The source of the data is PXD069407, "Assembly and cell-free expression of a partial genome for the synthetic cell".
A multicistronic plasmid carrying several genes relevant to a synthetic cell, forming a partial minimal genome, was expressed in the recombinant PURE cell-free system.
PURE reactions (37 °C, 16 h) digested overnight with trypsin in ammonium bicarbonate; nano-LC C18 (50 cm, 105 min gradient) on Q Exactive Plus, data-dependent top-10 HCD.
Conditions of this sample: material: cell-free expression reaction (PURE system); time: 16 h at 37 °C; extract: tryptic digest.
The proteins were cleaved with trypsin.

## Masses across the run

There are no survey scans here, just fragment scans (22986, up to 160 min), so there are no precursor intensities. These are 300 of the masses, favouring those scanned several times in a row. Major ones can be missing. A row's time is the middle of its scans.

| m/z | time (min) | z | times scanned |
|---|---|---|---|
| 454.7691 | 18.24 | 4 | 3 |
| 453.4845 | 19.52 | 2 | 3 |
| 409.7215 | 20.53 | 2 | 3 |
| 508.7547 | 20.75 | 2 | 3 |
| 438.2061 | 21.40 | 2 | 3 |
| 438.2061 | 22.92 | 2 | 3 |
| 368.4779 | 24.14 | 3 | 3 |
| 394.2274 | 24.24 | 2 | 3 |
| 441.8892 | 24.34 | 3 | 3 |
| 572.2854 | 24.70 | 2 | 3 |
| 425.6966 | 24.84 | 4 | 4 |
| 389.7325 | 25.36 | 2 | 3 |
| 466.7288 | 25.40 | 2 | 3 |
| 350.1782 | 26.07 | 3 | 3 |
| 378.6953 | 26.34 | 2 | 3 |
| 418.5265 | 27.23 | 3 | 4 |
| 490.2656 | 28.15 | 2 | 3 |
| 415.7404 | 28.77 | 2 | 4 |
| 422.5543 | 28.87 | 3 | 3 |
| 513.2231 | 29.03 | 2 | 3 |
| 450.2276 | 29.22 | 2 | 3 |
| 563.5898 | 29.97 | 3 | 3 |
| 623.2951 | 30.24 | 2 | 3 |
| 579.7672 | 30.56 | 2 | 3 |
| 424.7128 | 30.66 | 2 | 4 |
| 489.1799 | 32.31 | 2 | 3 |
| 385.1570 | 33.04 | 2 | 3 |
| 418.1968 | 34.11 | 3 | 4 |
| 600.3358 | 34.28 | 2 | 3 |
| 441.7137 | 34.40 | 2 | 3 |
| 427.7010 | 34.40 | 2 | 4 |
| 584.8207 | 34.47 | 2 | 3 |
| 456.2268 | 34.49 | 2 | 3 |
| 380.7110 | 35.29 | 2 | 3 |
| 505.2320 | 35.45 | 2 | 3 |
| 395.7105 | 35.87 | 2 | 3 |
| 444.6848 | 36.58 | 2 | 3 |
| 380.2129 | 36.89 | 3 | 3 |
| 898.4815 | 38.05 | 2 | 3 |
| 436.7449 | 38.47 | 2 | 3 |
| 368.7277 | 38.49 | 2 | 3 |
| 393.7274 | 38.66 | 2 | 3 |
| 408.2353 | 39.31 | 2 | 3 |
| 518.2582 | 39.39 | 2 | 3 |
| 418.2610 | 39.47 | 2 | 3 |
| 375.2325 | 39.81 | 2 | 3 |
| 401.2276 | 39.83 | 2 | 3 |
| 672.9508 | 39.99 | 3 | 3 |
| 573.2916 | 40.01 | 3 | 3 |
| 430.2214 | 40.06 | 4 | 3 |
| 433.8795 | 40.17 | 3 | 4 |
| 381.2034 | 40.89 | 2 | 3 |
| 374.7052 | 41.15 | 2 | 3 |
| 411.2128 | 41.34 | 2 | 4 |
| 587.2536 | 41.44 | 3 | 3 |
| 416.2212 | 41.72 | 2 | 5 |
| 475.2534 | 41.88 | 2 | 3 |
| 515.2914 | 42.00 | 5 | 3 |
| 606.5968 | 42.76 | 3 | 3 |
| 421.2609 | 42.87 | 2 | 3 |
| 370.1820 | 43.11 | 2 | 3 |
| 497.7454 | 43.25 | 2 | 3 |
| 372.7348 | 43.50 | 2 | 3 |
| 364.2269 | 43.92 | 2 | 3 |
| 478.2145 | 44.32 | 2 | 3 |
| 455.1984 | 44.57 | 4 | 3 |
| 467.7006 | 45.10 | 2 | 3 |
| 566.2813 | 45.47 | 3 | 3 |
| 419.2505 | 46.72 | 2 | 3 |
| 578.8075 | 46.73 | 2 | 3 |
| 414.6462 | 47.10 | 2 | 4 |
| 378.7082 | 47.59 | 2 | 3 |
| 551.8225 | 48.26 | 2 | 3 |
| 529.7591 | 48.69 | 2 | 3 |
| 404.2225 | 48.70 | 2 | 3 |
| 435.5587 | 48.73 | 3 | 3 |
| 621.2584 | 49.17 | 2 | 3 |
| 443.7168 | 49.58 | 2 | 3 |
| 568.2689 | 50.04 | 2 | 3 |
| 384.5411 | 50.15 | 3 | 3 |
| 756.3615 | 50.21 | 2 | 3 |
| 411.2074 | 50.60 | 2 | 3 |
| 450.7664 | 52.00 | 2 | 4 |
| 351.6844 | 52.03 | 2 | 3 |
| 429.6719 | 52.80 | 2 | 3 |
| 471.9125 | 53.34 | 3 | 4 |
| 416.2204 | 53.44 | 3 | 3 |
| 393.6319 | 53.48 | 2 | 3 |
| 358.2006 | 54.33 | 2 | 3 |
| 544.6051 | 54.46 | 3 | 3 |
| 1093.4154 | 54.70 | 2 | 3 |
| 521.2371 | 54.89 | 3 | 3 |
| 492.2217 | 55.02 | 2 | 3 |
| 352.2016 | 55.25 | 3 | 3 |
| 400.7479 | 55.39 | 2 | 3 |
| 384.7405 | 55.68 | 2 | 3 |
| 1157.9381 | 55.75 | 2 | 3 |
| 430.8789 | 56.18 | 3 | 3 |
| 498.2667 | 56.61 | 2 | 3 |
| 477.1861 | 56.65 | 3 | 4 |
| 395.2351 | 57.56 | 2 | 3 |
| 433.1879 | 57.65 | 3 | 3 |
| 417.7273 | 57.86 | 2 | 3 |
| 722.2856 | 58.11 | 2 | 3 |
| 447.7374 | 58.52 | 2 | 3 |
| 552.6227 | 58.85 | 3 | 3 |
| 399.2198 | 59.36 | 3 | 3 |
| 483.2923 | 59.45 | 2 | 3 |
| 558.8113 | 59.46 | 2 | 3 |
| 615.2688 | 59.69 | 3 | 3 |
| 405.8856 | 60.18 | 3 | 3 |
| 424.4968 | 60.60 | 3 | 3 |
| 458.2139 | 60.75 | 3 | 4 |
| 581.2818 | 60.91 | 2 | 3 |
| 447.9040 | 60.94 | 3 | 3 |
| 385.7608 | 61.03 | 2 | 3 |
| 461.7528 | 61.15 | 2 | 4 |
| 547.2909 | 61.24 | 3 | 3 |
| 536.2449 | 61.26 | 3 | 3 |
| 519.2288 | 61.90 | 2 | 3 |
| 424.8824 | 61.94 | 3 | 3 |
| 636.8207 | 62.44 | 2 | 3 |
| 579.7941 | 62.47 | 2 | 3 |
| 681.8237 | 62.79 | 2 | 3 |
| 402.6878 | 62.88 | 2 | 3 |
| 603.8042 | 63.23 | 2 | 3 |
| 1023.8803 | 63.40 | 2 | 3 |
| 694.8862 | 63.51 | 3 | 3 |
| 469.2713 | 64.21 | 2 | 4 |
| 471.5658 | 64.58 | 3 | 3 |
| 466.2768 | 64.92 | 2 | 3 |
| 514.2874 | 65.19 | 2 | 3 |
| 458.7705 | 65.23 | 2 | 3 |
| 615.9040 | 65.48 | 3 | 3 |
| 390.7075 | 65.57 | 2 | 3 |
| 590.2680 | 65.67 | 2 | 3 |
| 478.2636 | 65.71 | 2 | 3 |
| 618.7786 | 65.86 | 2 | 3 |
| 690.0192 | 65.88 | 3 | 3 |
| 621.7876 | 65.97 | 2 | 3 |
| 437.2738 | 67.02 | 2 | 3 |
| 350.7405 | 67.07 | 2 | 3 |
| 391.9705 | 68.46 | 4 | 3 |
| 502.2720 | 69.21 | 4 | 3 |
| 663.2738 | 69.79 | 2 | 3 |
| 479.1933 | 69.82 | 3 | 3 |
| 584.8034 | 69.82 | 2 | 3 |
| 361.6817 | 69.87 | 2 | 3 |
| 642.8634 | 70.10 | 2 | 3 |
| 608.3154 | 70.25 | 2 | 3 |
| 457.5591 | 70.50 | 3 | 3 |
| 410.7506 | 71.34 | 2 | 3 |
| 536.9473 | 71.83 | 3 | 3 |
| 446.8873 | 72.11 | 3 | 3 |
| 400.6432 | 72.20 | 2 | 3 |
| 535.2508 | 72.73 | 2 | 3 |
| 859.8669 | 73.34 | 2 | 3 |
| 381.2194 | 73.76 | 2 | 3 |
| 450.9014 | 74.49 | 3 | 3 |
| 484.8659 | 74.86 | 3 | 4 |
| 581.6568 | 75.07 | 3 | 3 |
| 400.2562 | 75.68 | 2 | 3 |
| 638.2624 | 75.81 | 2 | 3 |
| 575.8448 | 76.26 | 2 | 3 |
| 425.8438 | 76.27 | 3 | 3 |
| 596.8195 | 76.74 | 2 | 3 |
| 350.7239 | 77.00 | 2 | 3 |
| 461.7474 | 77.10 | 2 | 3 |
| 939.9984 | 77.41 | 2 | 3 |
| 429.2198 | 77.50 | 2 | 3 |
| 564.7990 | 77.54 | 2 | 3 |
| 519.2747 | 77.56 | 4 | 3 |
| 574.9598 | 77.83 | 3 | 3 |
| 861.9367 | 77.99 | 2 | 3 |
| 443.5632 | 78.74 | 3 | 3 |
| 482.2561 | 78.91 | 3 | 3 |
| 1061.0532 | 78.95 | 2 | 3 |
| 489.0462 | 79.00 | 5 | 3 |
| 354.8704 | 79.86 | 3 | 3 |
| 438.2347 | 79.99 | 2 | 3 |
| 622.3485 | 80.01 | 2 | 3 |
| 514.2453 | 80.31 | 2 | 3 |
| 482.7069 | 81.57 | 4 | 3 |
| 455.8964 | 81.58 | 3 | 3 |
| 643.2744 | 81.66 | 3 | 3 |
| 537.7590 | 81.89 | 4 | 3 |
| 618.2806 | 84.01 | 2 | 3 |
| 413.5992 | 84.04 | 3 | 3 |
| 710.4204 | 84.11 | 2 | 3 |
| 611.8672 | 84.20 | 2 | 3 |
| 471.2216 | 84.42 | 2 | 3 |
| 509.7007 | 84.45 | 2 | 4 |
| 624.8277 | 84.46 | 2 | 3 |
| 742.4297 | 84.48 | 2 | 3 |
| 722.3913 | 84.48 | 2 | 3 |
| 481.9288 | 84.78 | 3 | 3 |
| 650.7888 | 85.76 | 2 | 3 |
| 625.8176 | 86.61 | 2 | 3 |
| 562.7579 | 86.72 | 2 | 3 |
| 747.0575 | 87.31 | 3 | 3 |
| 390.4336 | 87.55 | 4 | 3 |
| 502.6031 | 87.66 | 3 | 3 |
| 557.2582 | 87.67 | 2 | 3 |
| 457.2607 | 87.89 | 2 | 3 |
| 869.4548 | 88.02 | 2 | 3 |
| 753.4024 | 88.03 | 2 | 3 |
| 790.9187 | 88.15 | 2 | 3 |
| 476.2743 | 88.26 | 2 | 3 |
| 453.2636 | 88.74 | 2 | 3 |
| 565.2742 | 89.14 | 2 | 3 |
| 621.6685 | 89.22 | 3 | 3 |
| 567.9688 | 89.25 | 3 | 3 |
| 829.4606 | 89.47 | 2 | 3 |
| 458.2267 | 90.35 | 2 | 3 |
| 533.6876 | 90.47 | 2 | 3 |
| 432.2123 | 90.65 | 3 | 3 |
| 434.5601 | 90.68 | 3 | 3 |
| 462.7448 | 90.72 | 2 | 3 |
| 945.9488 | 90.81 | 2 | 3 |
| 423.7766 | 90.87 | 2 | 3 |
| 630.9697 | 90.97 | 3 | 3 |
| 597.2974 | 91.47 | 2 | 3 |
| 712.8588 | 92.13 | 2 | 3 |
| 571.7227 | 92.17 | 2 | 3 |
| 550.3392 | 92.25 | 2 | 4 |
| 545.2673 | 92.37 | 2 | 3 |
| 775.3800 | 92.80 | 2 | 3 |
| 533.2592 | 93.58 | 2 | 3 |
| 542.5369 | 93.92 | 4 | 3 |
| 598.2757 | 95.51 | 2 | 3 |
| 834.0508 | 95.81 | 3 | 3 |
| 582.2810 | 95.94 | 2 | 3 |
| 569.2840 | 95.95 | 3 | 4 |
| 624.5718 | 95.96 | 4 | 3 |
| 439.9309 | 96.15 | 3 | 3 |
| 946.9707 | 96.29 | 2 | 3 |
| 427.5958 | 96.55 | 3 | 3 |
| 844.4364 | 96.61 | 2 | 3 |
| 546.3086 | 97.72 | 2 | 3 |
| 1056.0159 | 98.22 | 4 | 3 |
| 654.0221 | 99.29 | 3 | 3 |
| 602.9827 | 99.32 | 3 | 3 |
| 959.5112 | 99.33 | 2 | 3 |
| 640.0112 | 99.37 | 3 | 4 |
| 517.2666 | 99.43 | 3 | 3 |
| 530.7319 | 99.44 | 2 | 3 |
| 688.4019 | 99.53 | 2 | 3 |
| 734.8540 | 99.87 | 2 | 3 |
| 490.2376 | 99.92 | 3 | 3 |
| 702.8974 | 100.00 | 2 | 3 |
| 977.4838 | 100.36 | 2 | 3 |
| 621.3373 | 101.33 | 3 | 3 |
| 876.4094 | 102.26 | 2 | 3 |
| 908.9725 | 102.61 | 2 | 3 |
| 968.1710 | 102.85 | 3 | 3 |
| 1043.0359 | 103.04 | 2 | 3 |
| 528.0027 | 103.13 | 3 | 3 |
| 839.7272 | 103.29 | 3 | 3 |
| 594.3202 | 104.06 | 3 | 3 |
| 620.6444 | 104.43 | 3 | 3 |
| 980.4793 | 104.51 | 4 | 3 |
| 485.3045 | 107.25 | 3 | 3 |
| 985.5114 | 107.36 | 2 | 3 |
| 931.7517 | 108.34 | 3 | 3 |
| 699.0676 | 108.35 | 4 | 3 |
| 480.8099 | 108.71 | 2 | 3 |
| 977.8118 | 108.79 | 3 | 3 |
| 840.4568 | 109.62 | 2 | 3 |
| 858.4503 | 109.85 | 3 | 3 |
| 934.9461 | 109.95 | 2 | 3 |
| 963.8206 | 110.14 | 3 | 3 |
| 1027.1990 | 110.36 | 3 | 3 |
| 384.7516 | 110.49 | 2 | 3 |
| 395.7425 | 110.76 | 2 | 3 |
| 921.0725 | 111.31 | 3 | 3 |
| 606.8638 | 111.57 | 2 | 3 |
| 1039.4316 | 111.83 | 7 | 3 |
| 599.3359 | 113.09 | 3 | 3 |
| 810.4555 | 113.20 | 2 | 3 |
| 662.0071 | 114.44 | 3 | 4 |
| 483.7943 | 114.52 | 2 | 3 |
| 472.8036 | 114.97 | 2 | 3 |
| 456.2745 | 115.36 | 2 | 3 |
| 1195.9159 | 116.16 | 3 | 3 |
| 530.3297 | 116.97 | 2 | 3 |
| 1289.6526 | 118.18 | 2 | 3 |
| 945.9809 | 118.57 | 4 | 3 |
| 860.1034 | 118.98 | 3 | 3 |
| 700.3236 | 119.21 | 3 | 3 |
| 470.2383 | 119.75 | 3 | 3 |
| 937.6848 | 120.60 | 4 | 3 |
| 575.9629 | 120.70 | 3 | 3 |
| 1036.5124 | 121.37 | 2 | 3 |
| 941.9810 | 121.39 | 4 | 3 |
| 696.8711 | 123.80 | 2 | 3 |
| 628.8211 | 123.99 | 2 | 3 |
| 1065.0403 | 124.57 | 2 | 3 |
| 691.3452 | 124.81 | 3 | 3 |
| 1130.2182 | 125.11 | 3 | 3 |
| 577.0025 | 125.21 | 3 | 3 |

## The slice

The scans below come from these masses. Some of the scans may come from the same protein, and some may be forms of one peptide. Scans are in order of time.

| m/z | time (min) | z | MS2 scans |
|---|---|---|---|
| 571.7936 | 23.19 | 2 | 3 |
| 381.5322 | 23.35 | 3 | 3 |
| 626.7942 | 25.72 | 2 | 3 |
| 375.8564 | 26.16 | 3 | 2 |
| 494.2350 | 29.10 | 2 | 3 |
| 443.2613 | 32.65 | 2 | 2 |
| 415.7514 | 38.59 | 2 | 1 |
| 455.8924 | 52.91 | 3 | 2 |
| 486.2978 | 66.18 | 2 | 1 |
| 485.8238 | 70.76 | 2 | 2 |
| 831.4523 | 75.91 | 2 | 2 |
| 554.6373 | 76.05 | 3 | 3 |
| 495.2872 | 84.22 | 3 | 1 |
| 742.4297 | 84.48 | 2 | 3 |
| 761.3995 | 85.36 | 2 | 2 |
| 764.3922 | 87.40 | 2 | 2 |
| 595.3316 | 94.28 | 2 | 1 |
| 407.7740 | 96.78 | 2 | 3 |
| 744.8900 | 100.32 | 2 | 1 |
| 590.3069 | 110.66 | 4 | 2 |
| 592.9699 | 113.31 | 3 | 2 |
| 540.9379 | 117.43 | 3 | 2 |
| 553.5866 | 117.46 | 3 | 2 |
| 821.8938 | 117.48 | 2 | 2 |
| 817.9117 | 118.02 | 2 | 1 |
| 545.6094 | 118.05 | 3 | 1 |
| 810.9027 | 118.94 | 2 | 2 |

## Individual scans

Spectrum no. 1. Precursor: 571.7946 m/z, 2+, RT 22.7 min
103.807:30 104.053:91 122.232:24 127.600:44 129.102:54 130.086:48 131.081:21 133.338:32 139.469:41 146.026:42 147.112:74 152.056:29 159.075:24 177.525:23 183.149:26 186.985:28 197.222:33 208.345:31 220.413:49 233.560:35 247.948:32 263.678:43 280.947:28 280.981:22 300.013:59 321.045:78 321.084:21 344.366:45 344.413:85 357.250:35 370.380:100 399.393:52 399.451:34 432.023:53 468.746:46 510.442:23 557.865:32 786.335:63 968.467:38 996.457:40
Assignment: RAENGEEPIK (prob. 60%)
Fragment annotation: 147.112 [y1] | 357.250 [y3] | 786.335 [b7] | 996.457 [b9] | 129.102 [y1-H2O] | 130.086 [y1-NH3] | 968.467 [y9-H2O]

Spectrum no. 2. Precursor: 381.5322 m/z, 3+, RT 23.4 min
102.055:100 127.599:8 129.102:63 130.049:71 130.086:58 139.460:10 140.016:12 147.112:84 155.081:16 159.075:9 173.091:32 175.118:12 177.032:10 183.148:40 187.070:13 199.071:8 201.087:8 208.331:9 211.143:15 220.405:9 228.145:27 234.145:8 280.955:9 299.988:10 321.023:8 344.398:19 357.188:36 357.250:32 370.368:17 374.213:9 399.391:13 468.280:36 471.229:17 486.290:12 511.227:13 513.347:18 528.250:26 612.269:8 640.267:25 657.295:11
Assignment: RAENGEEPIK (prob. 99%)
Fragment annotation: 147.112 [y1] | 357.250 [y3] | 486.290 [y4] | 228.145 [b2] | 357.188 [b3] | 471.229 [b4] | 528.250 [b5] | 657.295 [b6] | 129.102 [y1-H2O] | 130.086 [y1-NH3] | 468.280 [y4-H2O] | 511.227 [b5-NH3] | 640.267 [b6-NH3] | 102.055 [Imm-E]

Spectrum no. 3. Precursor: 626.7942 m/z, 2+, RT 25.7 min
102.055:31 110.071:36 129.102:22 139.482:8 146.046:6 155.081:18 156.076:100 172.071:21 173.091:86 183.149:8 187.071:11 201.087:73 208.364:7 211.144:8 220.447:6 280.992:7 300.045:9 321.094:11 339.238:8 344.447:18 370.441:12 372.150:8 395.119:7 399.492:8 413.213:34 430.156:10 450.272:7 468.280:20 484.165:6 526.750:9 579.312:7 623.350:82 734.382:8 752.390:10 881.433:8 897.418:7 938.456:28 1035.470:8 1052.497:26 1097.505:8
Assignment: AENGEEPIKEH (prob. 99%)
Fragment annotation: 156.076 [y1] | 413.213 [y3] | 623.350 [y5] | 752.390 [y6] | 881.433 [y7] | 938.456 [y8] | 1052.497 [y9] | 526.750 [y9++] | 201.087 [b2] | 372.150 [b4] | 1097.505 [b10] | 734.382 [y6-H2O] | 1035.470 [y9-NH3] | 484.165 [b5-NH3] | 173.091 [a2] | 172.071 [int NG] | 183.149 [int PI-CO] | 187.071 [int GE] | 211.144 [int PI] | 339.238 [int PIK] | 430.156 [int ENGE] | 468.280 [int EPIK] | 102.055 [Imm-E] | 110.071 [Imm-H]

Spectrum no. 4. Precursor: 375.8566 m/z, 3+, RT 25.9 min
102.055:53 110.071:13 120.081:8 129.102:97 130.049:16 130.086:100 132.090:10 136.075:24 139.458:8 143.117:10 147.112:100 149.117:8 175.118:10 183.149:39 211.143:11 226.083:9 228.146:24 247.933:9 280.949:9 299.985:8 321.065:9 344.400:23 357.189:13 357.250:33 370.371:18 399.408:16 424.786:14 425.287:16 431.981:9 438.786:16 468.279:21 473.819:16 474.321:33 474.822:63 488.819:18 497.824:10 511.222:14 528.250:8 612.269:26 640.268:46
Compared with scan 2, this peptide measures about 17.03 Da lighter. Shared peaks include that scan's b2, b3, y1 and y3. Moved by the same mass: that scan's b5 to 511.222, b6 to 640.268.
Assignment: RAEN[Ammonia-loss]GEEPIK (prob. 70%)
Fragment annotation: 147.112 [y1] | 357.250 [y3] | 228.146 [b2] | 357.189 [b3] | 511.222 [b5] | 640.268 [b6] | 129.102 [y1-H2O] | 130.086 [y1-NH3] | 468.279 [y4-H2O] | 102.055 [Imm-E]

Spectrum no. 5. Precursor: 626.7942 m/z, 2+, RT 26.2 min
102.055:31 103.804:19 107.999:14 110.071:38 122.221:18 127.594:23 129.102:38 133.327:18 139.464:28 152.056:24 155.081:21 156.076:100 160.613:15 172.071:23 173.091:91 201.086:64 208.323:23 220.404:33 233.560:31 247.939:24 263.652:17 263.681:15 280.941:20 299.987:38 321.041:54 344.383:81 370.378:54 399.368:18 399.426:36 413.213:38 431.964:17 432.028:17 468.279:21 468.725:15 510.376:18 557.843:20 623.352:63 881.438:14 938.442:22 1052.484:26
Same precursor as scan 3. The peaks in common include that scan's b2, y1, y3, y5, y7, y8 and y9.
Assignment: AENGEEPIKEH (prob. 99%)
Fragment annotation: 156.076 [y1] | 413.213 [y3] | 623.352 [y5] | 881.438 [y7] | 938.442 [y8] | 1052.484 [y9] | 201.086 [b2] | 173.091 [a2] | 468.279 [int EPIK] | 102.055 [Imm-E] | 110.071 [Imm-H]

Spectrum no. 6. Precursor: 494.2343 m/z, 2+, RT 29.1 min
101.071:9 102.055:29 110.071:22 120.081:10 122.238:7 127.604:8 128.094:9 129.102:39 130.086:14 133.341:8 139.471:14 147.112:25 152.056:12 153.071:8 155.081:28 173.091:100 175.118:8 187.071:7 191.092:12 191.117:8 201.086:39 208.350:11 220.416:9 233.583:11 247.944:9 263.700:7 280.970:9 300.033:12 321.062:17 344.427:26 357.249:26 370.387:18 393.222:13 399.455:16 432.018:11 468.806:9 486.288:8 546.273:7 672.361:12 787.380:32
Against scan 2, this peptide measures about 155.12 Da lighter. Shared peaks include scan 2's y1, y3 and y4.
Assignment: AEN[Deamidated]GEEPIK (prob. 98%)
Fragment annotation: 147.112 [y1] | 357.249 [y3] | 486.288 [y4] | 672.361 [y6] | 787.380 [y7] | 201.086 [b2] | 129.102 [y1-H2O] | 130.086 [y1-NH3] | 173.091 [a2] | 102.055 [Imm-E]

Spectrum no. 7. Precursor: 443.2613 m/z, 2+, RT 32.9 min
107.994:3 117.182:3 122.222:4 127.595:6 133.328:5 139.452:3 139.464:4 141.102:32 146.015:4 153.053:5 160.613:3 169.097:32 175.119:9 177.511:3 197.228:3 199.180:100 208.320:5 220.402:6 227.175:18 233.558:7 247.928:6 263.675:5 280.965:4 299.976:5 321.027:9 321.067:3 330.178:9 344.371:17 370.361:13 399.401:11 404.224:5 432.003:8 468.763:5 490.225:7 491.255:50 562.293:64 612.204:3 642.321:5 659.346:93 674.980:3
Assignment: ILPASQTR (prob. 99%)
Fragment annotation: 175.119 [y1] | 404.224 [y3] | 491.255 [y4] | 562.293 [y5] | 659.346 [y6] | 330.178 [y6++] | 227.175 [b2] | 642.321 [y6-NH3] | 199.180 [a2] | 141.102 [int PA-CO] | 169.097 [int PA]

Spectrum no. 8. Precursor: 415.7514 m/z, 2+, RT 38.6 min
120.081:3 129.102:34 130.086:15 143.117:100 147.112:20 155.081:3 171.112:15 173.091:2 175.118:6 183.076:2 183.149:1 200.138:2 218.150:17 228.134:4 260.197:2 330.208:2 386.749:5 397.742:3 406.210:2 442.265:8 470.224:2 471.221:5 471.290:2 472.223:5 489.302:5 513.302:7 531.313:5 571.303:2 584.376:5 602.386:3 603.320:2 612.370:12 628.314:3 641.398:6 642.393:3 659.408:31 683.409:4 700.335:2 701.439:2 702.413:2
Assignment: KVLDDLK (prob. 40%)
Fragment annotation: 147.112 [y1] | 260.197 [y2] | 702.413 [y6] | 571.303 [b5] | 129.102 [y1-H2O] | 130.086 [y1-NH3]

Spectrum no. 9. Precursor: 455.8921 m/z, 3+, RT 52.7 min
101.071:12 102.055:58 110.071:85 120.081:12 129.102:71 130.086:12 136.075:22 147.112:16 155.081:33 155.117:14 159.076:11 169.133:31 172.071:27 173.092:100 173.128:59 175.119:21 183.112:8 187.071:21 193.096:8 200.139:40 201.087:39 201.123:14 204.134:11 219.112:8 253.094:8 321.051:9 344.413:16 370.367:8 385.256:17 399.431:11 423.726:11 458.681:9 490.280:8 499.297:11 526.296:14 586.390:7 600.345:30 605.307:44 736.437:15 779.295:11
Relative to scan 3, the neutral mass is about 113.08 Da heavier. Recurring here: that scan's b2. Shifted by that mass: scan 3's y3 to 526.296 (y4 here), y5 to 736.437 (y6 here).
Assignment: AENGEEPIKEHL (prob. 65%)
Fragment annotation: 526.296 [y4] | 736.437 [y6] | 201.087 [b2] | 173.092 [a2] | 102.055 [Imm-E] | 110.071 [Imm-H]

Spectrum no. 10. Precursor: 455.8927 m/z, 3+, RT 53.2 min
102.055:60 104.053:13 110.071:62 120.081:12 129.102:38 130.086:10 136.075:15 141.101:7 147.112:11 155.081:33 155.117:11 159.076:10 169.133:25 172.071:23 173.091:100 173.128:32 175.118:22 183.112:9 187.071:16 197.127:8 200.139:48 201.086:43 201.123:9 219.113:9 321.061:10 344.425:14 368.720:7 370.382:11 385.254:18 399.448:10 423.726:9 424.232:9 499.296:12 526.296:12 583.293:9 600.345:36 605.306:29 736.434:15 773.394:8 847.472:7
Against scan 3, the neutral mass is about 113.08 Da heavier. The peaks in common include that scan's b2. Shifted by that mass, divided by the ion's charge: scan 3's y3 to 526.296 (y4 here), y5 to 736.434 (y6 here), y9++ to 583.293 (y10++ here).
Assignment: AENGEEPIKEHL (prob. 60%)
Fragment annotation: 526.296 [y4] | 736.434 [y6] | 368.720 [y6++] | 583.293 [y10++] | 201.086 [b2] | 424.232 [y7-H2O++] | 173.091 [a2] | 102.055 [Imm-E] | 110.071 [Imm-H]

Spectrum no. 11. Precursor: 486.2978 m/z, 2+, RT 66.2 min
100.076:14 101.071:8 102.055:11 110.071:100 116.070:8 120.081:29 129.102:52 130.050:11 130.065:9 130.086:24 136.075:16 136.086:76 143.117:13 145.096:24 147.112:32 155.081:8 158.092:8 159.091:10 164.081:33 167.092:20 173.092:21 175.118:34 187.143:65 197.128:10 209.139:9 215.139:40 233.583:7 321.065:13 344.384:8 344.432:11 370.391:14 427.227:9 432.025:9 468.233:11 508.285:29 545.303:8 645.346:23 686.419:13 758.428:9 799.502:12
Assignment: ATLNQALIK (prob. 75%)
Fragment annotation: 147.112 [y1] | 686.419 [y6] | 799.502 [y7] | 173.092 [b2] | 129.102 [y1-H2O] | 130.086 [y1-NH3] | 155.081 [b2-H2O] | 145.096 [a2] | 101.071 [Imm-Q]

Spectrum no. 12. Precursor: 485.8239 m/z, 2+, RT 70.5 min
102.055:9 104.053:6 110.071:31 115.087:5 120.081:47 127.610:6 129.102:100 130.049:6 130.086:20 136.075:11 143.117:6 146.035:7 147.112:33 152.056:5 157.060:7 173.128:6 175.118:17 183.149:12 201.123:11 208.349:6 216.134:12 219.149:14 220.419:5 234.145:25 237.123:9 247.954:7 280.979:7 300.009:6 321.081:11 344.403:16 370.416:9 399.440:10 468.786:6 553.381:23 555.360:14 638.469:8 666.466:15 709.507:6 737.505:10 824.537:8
Assignment: RILGILASK (prob. 99%)
Fragment annotation: 147.112 [y1] | 234.145 [y2] | 553.381 [b5] | 666.466 [b6] | 737.505 [b7] | 824.537 [b8] | 129.102 [y1-H2O] | 130.086 [y1-NH3] | 216.134 [y2-H2O] | 201.123 [y4-NH3++] | 638.469 [a6] | 709.507 [a7]

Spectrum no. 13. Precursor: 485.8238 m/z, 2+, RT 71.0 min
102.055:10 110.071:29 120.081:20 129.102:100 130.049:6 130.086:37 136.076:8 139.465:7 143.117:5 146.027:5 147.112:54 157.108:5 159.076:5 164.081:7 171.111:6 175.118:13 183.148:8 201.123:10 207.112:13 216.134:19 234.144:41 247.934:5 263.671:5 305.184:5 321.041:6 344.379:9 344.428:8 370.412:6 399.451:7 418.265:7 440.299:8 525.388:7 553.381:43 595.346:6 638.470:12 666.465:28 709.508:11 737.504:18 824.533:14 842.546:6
The same precursor as scan 12. Shared peaks include scan 12's b5, b6, b7, b8, y1 and y2.
Assignment: RILGILASK (prob. 99%)
Fragment annotation: 147.112 [y1] | 234.144 [y2] | 305.184 [y3] | 418.265 [y4] | 440.299 [b4] | 553.381 [b5] | 666.465 [b6] | 737.504 [b7] | 824.533 [b8] | 129.102 [y1-H2O] | 130.086 [y1-NH3] | 216.134 [y2-H2O] | 201.123 [y4-NH3++] | 525.388 [a5] | 638.470 [a6] | 709.508 [a7] | 143.117 [int LG-CO] | 159.076 [int AS] | 171.111 [int LG]

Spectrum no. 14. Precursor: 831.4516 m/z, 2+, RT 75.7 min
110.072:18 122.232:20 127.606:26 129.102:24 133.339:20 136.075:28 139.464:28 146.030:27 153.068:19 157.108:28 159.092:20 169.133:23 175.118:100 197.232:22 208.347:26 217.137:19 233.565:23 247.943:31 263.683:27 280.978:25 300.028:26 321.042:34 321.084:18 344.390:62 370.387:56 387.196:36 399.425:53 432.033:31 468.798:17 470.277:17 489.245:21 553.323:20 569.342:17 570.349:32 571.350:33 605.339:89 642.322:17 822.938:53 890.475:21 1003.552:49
Assignment: RTENLYILPASQTR (prob. 90%)
Fragment annotation: 175.118 [y1] | 387.196 [b3] | 890.475 [b7] | 1003.552 [b8] | 157.108 [y1-H2O] | 642.322 [y6-NH3] | 822.938 [precursor-NH3++] | 136.075 [Imm-Y]

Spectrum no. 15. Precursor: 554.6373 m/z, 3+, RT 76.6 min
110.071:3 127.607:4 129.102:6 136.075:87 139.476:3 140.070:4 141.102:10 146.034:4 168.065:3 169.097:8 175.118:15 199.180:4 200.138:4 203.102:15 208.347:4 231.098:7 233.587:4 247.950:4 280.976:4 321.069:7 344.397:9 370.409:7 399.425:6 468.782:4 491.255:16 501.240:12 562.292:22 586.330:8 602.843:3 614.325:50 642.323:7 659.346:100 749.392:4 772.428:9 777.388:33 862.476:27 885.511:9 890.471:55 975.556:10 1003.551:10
Same neutral mass as scan 14, in a different charge state. The peaks in common include that scan's b7, b8 and y1.
Assignment: RTENLYILPASQTR (prob. 99%)
Fragment annotation: 175.118 [y1] | 491.255 [y4] | 562.292 [y5] | 659.346 [y6] | 772.428 [y7] | 885.511 [y8] | 501.240 [b4] | 614.325 [b5] | 777.388 [b6] | 890.471 [b7] | 1003.551 [b8] | 586.330 [b10++] | 642.323 [y6-NH3] | 749.392 [a6] | 862.476 [a7] | 975.556 [a8] | 141.102 [int PA-CO] | 169.097 [int PA] | 203.102 [int TE-CO] | 231.098 [int TE] | 136.075 [Imm-Y]

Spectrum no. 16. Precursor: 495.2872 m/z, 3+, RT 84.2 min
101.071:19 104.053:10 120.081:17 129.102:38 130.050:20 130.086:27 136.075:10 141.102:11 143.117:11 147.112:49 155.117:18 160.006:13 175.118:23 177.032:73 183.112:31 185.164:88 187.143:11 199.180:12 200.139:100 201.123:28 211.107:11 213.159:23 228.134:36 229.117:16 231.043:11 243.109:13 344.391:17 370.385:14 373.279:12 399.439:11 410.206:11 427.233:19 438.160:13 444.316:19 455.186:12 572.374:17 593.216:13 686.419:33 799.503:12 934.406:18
Assignment: VIQGDATLNQALIK (prob. 99%)
Fragment annotation: 147.112 [y1] | 373.279 [y3] | 187.143 [y3++] | 444.316 [y4] | 572.374 [y5] | 686.419 [y6] | 799.503 [y7] | 213.159 [b2] | 129.102 [y1-H2O] | 130.086 [y1-NH3] | 185.164 [a2] | 101.071 [Imm-Q]

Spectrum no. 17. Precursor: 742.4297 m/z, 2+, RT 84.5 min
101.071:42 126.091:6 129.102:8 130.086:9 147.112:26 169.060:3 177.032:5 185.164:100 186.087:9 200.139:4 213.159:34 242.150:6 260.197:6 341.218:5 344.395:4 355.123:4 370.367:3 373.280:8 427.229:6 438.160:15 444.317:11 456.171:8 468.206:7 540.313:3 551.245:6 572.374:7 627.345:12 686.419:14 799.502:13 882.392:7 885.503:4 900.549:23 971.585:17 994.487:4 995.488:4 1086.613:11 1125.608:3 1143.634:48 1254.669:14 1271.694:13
Same neutral mass as scan 16, at another charge and at about the same time. Shared peaks include scan 16's b2, y1, y3, y4, y5, y6 and y7.
Assignment: VIQGDATLNQALIK (prob. 99%)
Fragment annotation: 147.112 [y1] | 260.197 [y2] | 373.280 [y3] | 444.317 [y4] | 572.374 [y5] | 686.419 [y6] | 799.502 [y7] | 900.549 [y8] | 971.585 [y9] | 1086.613 [y10] | 1143.634 [y11] | 1271.694 [y12] | 213.159 [b2] | 341.218 [b3] | 129.102 [y1-H2O] | 130.086 [y1-NH3] | 1254.669 [y12-NH3] | 627.345 [y12-H2O++] | 185.164 [a2] | 186.087 [int QG] | 242.150 [int IQ] | 427.229 [int LNQA] | 101.071 [Imm-Q]

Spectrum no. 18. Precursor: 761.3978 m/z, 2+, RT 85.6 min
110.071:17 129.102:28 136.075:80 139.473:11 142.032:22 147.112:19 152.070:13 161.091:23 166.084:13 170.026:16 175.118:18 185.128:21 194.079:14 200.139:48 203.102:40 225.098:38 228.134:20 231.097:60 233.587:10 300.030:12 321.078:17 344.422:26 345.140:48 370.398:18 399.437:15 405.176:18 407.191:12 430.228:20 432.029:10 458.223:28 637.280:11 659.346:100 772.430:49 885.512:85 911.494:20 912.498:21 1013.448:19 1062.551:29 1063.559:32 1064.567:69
Assignment: unassigned

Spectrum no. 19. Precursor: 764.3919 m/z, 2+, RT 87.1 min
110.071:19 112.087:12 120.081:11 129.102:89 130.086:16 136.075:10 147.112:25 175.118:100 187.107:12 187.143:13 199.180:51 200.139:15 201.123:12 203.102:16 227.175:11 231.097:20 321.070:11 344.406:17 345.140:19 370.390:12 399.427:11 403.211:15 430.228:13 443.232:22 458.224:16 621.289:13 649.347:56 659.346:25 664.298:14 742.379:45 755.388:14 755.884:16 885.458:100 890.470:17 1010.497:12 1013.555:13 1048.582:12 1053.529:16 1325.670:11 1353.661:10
Assignment: not identified

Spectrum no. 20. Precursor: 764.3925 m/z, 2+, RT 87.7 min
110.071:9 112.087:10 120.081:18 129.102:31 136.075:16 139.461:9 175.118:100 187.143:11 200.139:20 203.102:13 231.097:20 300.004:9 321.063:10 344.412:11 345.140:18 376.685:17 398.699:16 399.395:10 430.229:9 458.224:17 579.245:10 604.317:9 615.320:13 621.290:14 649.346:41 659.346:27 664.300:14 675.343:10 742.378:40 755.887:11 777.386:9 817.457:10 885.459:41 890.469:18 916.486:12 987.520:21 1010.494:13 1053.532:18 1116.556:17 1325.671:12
Assignment: not identified

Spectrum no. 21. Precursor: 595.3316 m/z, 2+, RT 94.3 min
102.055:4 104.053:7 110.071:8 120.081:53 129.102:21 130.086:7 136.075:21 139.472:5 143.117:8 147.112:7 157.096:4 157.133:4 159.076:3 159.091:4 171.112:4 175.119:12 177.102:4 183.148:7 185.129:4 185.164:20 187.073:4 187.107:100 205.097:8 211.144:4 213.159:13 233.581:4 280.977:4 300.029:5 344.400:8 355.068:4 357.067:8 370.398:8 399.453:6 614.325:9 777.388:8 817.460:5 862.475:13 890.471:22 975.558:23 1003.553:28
Relative to scan 15, the neutral mass is about 472.24 Da lighter. Shared peaks include that scan's b5, b6, b7 and b8. Shifted by that mass: that scan's y6 to 187.107 (y2 here).
Assignment: RTENLYILPA (prob. 65%)
Fragment annotation: 187.107 [y2] | 614.325 [b5] | 777.388 [b6] | 890.471 [b7] | 1003.553 [b8] | 862.475 [a7] | 975.558 [a8] | 102.055 [Imm-E] | 136.075 [Imm-Y]

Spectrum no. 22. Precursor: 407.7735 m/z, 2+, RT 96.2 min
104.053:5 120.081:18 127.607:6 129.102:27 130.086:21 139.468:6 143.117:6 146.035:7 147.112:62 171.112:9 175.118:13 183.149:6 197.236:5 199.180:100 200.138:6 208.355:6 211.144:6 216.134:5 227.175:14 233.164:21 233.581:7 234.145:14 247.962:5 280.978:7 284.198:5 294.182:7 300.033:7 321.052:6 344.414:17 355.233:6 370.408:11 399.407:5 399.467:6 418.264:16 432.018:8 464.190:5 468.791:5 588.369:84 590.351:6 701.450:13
Compared with scan 13, this peptide measures about 156.10 Da lighter. Recurring here: scan 13's y1, y2 and y4. Moved by the same mass: that scan's b4 to 284.198 (b3 here).
Assignment: ILGILASK (prob. 99%)
Fragment annotation: 147.112 [y1] | 234.145 [y2] | 418.264 [y4] | 588.369 [y6] | 701.450 [y7] | 227.175 [b2] | 284.198 [b3] | 129.102 [y1-H2O] | 130.086 [y1-NH3] | 216.134 [y2-H2O] | 199.180 [a2] | 143.117 [int LG-CO] | 171.112 [int LG] | 355.233 [int GILA]

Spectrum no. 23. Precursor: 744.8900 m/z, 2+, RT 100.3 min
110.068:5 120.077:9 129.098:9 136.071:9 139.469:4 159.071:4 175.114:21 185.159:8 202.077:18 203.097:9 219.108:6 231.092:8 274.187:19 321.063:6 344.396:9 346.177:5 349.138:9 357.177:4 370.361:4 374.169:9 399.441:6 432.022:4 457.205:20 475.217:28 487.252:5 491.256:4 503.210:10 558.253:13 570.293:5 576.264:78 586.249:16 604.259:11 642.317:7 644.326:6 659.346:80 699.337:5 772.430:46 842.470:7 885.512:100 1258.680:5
Assignment: TEN[Ammonia-loss]LYILPASQTR (prob. 40%)
Fragment annotation: 491.256 [y4] | 659.346 [y6] | 772.430 [y7] | 885.512 [y8] | 1258.680 [y11] | 604.259 [b5] | 642.317 [y6-NH3] | 586.249 [b5-H2O] | 699.337 [b6-H2O] | 576.264 [a5] | 374.169 [int N[Ammonia-loss]LY] | 487.252 [int N[Ammonia-loss]LYI] | 503.210 [int EN[Ammonia-loss]LY]

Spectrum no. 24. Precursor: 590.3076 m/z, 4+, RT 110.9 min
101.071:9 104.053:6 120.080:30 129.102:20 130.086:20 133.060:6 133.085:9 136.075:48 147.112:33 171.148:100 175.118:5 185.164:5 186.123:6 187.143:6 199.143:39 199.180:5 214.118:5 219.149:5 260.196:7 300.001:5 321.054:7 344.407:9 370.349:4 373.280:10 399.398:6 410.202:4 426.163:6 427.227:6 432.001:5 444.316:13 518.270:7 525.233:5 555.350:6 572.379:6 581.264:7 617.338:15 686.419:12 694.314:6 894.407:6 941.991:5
Assignment: VVYDFVNVIQGDATLNQALIK, carrying a potassium ion in place of a proton (+37.956 Da) at an undetermined site (prob. 40%)
Fragment annotation: 147.112 [y1] | 260.196 [y2] | 373.280 [y3] | 187.143 [y3++] | 444.316 [y4] | 572.379 [y5] | 686.419 [y6] | 199.143 [b2] | 129.102 [y1-H2O] | 130.086 [y1-NH3] | 555.350 [y5-NH3] | 171.148 [a2] | 186.123 [int VN-CO] | 214.118 [int VN] | 426.163 [int YDF] | 427.227 [int LNQA] | 525.233 [int VYDF] | 101.071 [Imm-Q] | 120.080 [Imm-F] | 136.075 [Imm-Y]

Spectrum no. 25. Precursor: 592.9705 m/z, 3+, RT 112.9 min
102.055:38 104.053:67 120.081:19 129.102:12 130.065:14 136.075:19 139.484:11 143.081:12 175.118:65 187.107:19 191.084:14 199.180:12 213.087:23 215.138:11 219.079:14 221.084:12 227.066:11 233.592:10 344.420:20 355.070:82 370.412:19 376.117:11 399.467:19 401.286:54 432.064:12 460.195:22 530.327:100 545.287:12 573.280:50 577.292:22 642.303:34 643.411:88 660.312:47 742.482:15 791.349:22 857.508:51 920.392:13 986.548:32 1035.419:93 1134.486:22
Assignment: RGDMLSMEDVLEILR (prob. 99%)
Fragment annotation: 175.118 [y1] | 401.286 [y3] | 530.327 [y4] | 643.411 [y5] | 742.482 [y6] | 857.508 [y7] | 986.548 [y8] | 460.195 [b4] | 573.280 [b5] | 660.312 [b6] | 791.349 [b7] | 920.392 [b8] | 1035.419 [b9] | 1134.486 [b10] | 642.303 [b6-H2O] | 545.287 [a5] | 191.084 [int SM-CO] | 219.079 [int SM] | 376.117 [int MED] | 102.055 [Imm-E] | 104.053 [Imm-M]

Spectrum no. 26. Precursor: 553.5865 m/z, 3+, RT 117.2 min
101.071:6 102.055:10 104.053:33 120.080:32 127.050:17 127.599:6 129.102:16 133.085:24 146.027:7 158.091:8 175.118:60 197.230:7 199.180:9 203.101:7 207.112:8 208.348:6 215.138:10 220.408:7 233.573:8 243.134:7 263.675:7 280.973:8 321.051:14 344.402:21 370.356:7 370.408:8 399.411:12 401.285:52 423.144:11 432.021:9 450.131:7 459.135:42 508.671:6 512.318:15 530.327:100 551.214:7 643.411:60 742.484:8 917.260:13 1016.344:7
Assignment: GDMLSMEDVLEILR plus a calcium ion in place of two protons (+37.947 Da), site not determined (prob. 40%)
Fragment annotation: 175.118 [y1] | 401.285 [y3] | 530.327 [y4] | 643.411 [y5] | 742.484 [y6] | 917.260 [b8] | 158.091 [y1-NH3] | 512.318 [y4-H2O] | 215.138 [int LE-CO] | 243.134 [int LE] | 102.055 [Imm-E] | 104.053 [Imm-M]

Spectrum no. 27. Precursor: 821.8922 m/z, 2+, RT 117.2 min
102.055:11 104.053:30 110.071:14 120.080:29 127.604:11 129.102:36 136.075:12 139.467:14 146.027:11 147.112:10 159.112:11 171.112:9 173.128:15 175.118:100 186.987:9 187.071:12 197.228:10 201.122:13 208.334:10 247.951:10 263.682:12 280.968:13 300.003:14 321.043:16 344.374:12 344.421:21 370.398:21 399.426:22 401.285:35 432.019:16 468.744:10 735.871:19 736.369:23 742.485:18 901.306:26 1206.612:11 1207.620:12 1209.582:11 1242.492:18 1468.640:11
Assignment: unidentified

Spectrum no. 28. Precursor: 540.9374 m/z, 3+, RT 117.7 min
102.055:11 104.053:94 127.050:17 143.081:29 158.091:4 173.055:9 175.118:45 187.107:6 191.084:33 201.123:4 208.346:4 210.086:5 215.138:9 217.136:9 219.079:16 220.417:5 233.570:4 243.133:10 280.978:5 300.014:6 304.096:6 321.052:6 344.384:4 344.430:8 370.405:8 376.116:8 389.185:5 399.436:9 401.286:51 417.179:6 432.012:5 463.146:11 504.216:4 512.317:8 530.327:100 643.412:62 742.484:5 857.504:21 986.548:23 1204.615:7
Against scan 25, the neutral mass is about 156.10 Da lighter. Recurring here: that scan's y1, y3, y4, y5, y6, y7 and y8. Shifted by that mass: that scan's b4 to 304.096 (b3 here), b5 to 417.179 (b4 here), b6 to 504.216 (b5 here).
Assignment: GDMLSMEDVLEILR (prob. 99%)
Fragment annotation: 175.118 [y1] | 401.286 [y3] | 530.327 [y4] | 643.412 [y5] | 742.484 [y6] | 857.504 [y7] | 986.548 [y8] | 1204.615 [y10] | 173.055 [b2] | 304.096 [b3] | 417.179 [b4] | 504.216 [b5] | 158.091 [y1-NH3] | 512.317 [y4-H2O] | 389.185 [a4] | 191.084 [int SM-CO] | 201.123 [int LS] | 215.138 [int LE-CO] | 219.079 [int SM] | 243.133 [int LE] | 376.116 [int MED] | 463.146 [int SMED] | 102.055 [Imm-E] | 104.053 [Imm-M]

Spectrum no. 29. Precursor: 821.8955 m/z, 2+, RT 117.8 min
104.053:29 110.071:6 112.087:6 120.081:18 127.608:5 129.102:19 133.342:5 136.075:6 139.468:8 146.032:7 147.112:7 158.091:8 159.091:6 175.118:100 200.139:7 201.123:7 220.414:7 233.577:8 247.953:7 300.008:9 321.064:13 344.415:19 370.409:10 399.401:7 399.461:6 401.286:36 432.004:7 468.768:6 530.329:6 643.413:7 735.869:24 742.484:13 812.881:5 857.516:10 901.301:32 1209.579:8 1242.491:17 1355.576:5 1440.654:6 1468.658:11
Against scan 28, the neutral mass is about 21.99 Da heavier. Shared peaks include that scan's y1, y3, y4, y5, y6 and y7.
Assignment: GDMLSMEDVLEILR + a sodium ion in place of a proton (+21.982 Da) (site open) (prob. 90%)
Fragment annotation: 175.118 [y1] | 401.286 [y3] | 530.329 [y4] | 643.413 [y5] | 742.484 [y6] | 857.516 [y7] | 901.301 [b8] | 1242.491 [b11] | 1355.576 [b12] | 1468.658 [b13] | 158.091 [y1-NH3] | 812.881 [precursor-H2O++] | 201.123 [int LS] | 104.053 [Imm-M] | 112.087 [Imm-R-NH3]

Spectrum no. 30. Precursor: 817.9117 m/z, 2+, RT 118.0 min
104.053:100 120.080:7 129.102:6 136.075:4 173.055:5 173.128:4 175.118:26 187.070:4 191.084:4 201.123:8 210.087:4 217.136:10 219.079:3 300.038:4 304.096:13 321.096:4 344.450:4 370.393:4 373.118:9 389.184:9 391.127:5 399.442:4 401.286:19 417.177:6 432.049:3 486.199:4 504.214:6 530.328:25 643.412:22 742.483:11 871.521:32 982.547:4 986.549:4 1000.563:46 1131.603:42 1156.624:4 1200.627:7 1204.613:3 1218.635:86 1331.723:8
Assignment: none found

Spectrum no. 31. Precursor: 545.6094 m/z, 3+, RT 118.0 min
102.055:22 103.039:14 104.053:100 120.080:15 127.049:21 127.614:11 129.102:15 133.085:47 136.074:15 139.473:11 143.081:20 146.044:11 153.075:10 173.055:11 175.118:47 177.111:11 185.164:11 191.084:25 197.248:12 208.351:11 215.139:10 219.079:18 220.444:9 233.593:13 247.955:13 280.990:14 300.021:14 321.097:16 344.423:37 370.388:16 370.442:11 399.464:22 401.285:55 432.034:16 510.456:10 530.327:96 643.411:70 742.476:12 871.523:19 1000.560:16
Assignment: unassigned

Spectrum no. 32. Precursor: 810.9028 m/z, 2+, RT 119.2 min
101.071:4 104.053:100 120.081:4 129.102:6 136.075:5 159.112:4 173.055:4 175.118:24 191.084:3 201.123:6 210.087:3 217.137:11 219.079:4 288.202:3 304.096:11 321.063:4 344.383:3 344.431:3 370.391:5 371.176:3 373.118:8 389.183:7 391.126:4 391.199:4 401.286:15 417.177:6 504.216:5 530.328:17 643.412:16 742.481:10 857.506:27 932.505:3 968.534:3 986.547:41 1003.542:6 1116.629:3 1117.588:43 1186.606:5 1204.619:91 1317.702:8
The same neutral mass as scan 28, in a different charge state, but 2 min later. Recurring here: scan 28's y1, y3, y4, y5, y6, y7, y8 and y10.
Assignment: GDMLSMEDVLEILR (prob. 99%)
Fragment annotation: 175.118 [y1] | 288.202 [y2] | 401.286 [y3] | 530.328 [y4] | 643.412 [y5] | 742.481 [y6] | 857.506 [y7] | 986.547 [y8] | 1117.588 [y9] | 1204.619 [y10] | 1317.702 [y11] | 173.055 [b2] | 304.096 [b3] | 417.177 [b4] | 968.534 [y8-H2O] | 1186.606 [y10-H2O] | 389.183 [a4] | 191.084 [int SM-CO] | 201.123 [int LS] | 219.079 [int SM] | 104.053 [Imm-M]

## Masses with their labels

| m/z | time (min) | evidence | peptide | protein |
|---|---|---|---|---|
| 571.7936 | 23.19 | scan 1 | RAENGEEPIK (uncertain) | minD, if the peptide is right |
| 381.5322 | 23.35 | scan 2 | RAENGEEPIK | minD |
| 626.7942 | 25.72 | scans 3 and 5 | AENGEEPIKEH | minD |
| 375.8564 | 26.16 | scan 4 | RAEN[Ammonia-loss]GEEPIK (uncertain) | minD, if the peptide is right |
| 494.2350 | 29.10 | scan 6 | AEN[Deamidated]GEEPIK | minD |
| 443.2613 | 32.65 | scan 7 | ILPASQTR | minD |
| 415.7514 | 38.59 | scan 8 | KVLDDLK (only a guess) | minD, if the peptide is right |
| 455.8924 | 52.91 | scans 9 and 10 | AENGEEPIKEHL (uncertain) | minD, if the peptide is right |
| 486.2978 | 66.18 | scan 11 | ATLNQALIK (uncertain) | minD, if the peptide is right |
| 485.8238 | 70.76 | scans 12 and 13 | RILGILASK | minD |
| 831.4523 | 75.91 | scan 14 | RTENLYILPASQTR | minD |
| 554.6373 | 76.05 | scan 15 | RTENLYILPASQTR | minD |
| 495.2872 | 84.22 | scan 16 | VIQGDATLNQALIK | minD |
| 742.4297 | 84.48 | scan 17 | VIQGDATLNQALIK | minD |
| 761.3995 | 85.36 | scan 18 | unknown | - |
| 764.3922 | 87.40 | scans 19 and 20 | unknown | - |
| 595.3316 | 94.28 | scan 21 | RTENLYILPA (uncertain) | minD, if the peptide is right |
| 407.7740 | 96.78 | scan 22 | ILGILASK | minD |
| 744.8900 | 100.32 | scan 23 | TEN[Ammonia-loss]LYILPASQTR (only a guess) | minD, if the peptide is right |
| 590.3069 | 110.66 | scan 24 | VVYDFVNVIQGDATLNQALIK and a potassium ion in place of a proton (+37.956 Da), position not fixed by the fragments (only a guess) | minD, if the peptide is right |
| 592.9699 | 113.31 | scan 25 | RGDMLSMEDVLEILR | minD |
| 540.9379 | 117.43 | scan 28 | GDMLSMEDVLEILR | minD |
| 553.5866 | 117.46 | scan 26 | GDMLSMEDVLEILR with a calcium ion in place of two protons (+37.947 Da) (unlocalised) (only a guess) | minD, if the peptide is right |
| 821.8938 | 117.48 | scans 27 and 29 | GDMLSMEDVLEILR and a sodium ion in place of a proton (+21.982 Da), position not fixed by the fragments | minD |
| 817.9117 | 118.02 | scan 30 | unknown | - |
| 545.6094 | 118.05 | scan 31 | unknown | - |
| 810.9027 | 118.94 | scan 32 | GDMLSMEDVLEILR | minD |

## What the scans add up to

- Scans 2, 3, 5, 6, 7, 12, 13, 14, 15, 16, 17, 22, 25, 28, 29 and 32: 10 peptides of Septum site-determining protein MinD (minD, P0AEZ5, Escherichia coli). These scans cover residues 63-76, 79-92, 155-163, 166-177 and 190-204 of its 270 residues. Scans 1, 4, 8, 9, 10, 11, 21, 23, 24 and 26 may belong here too.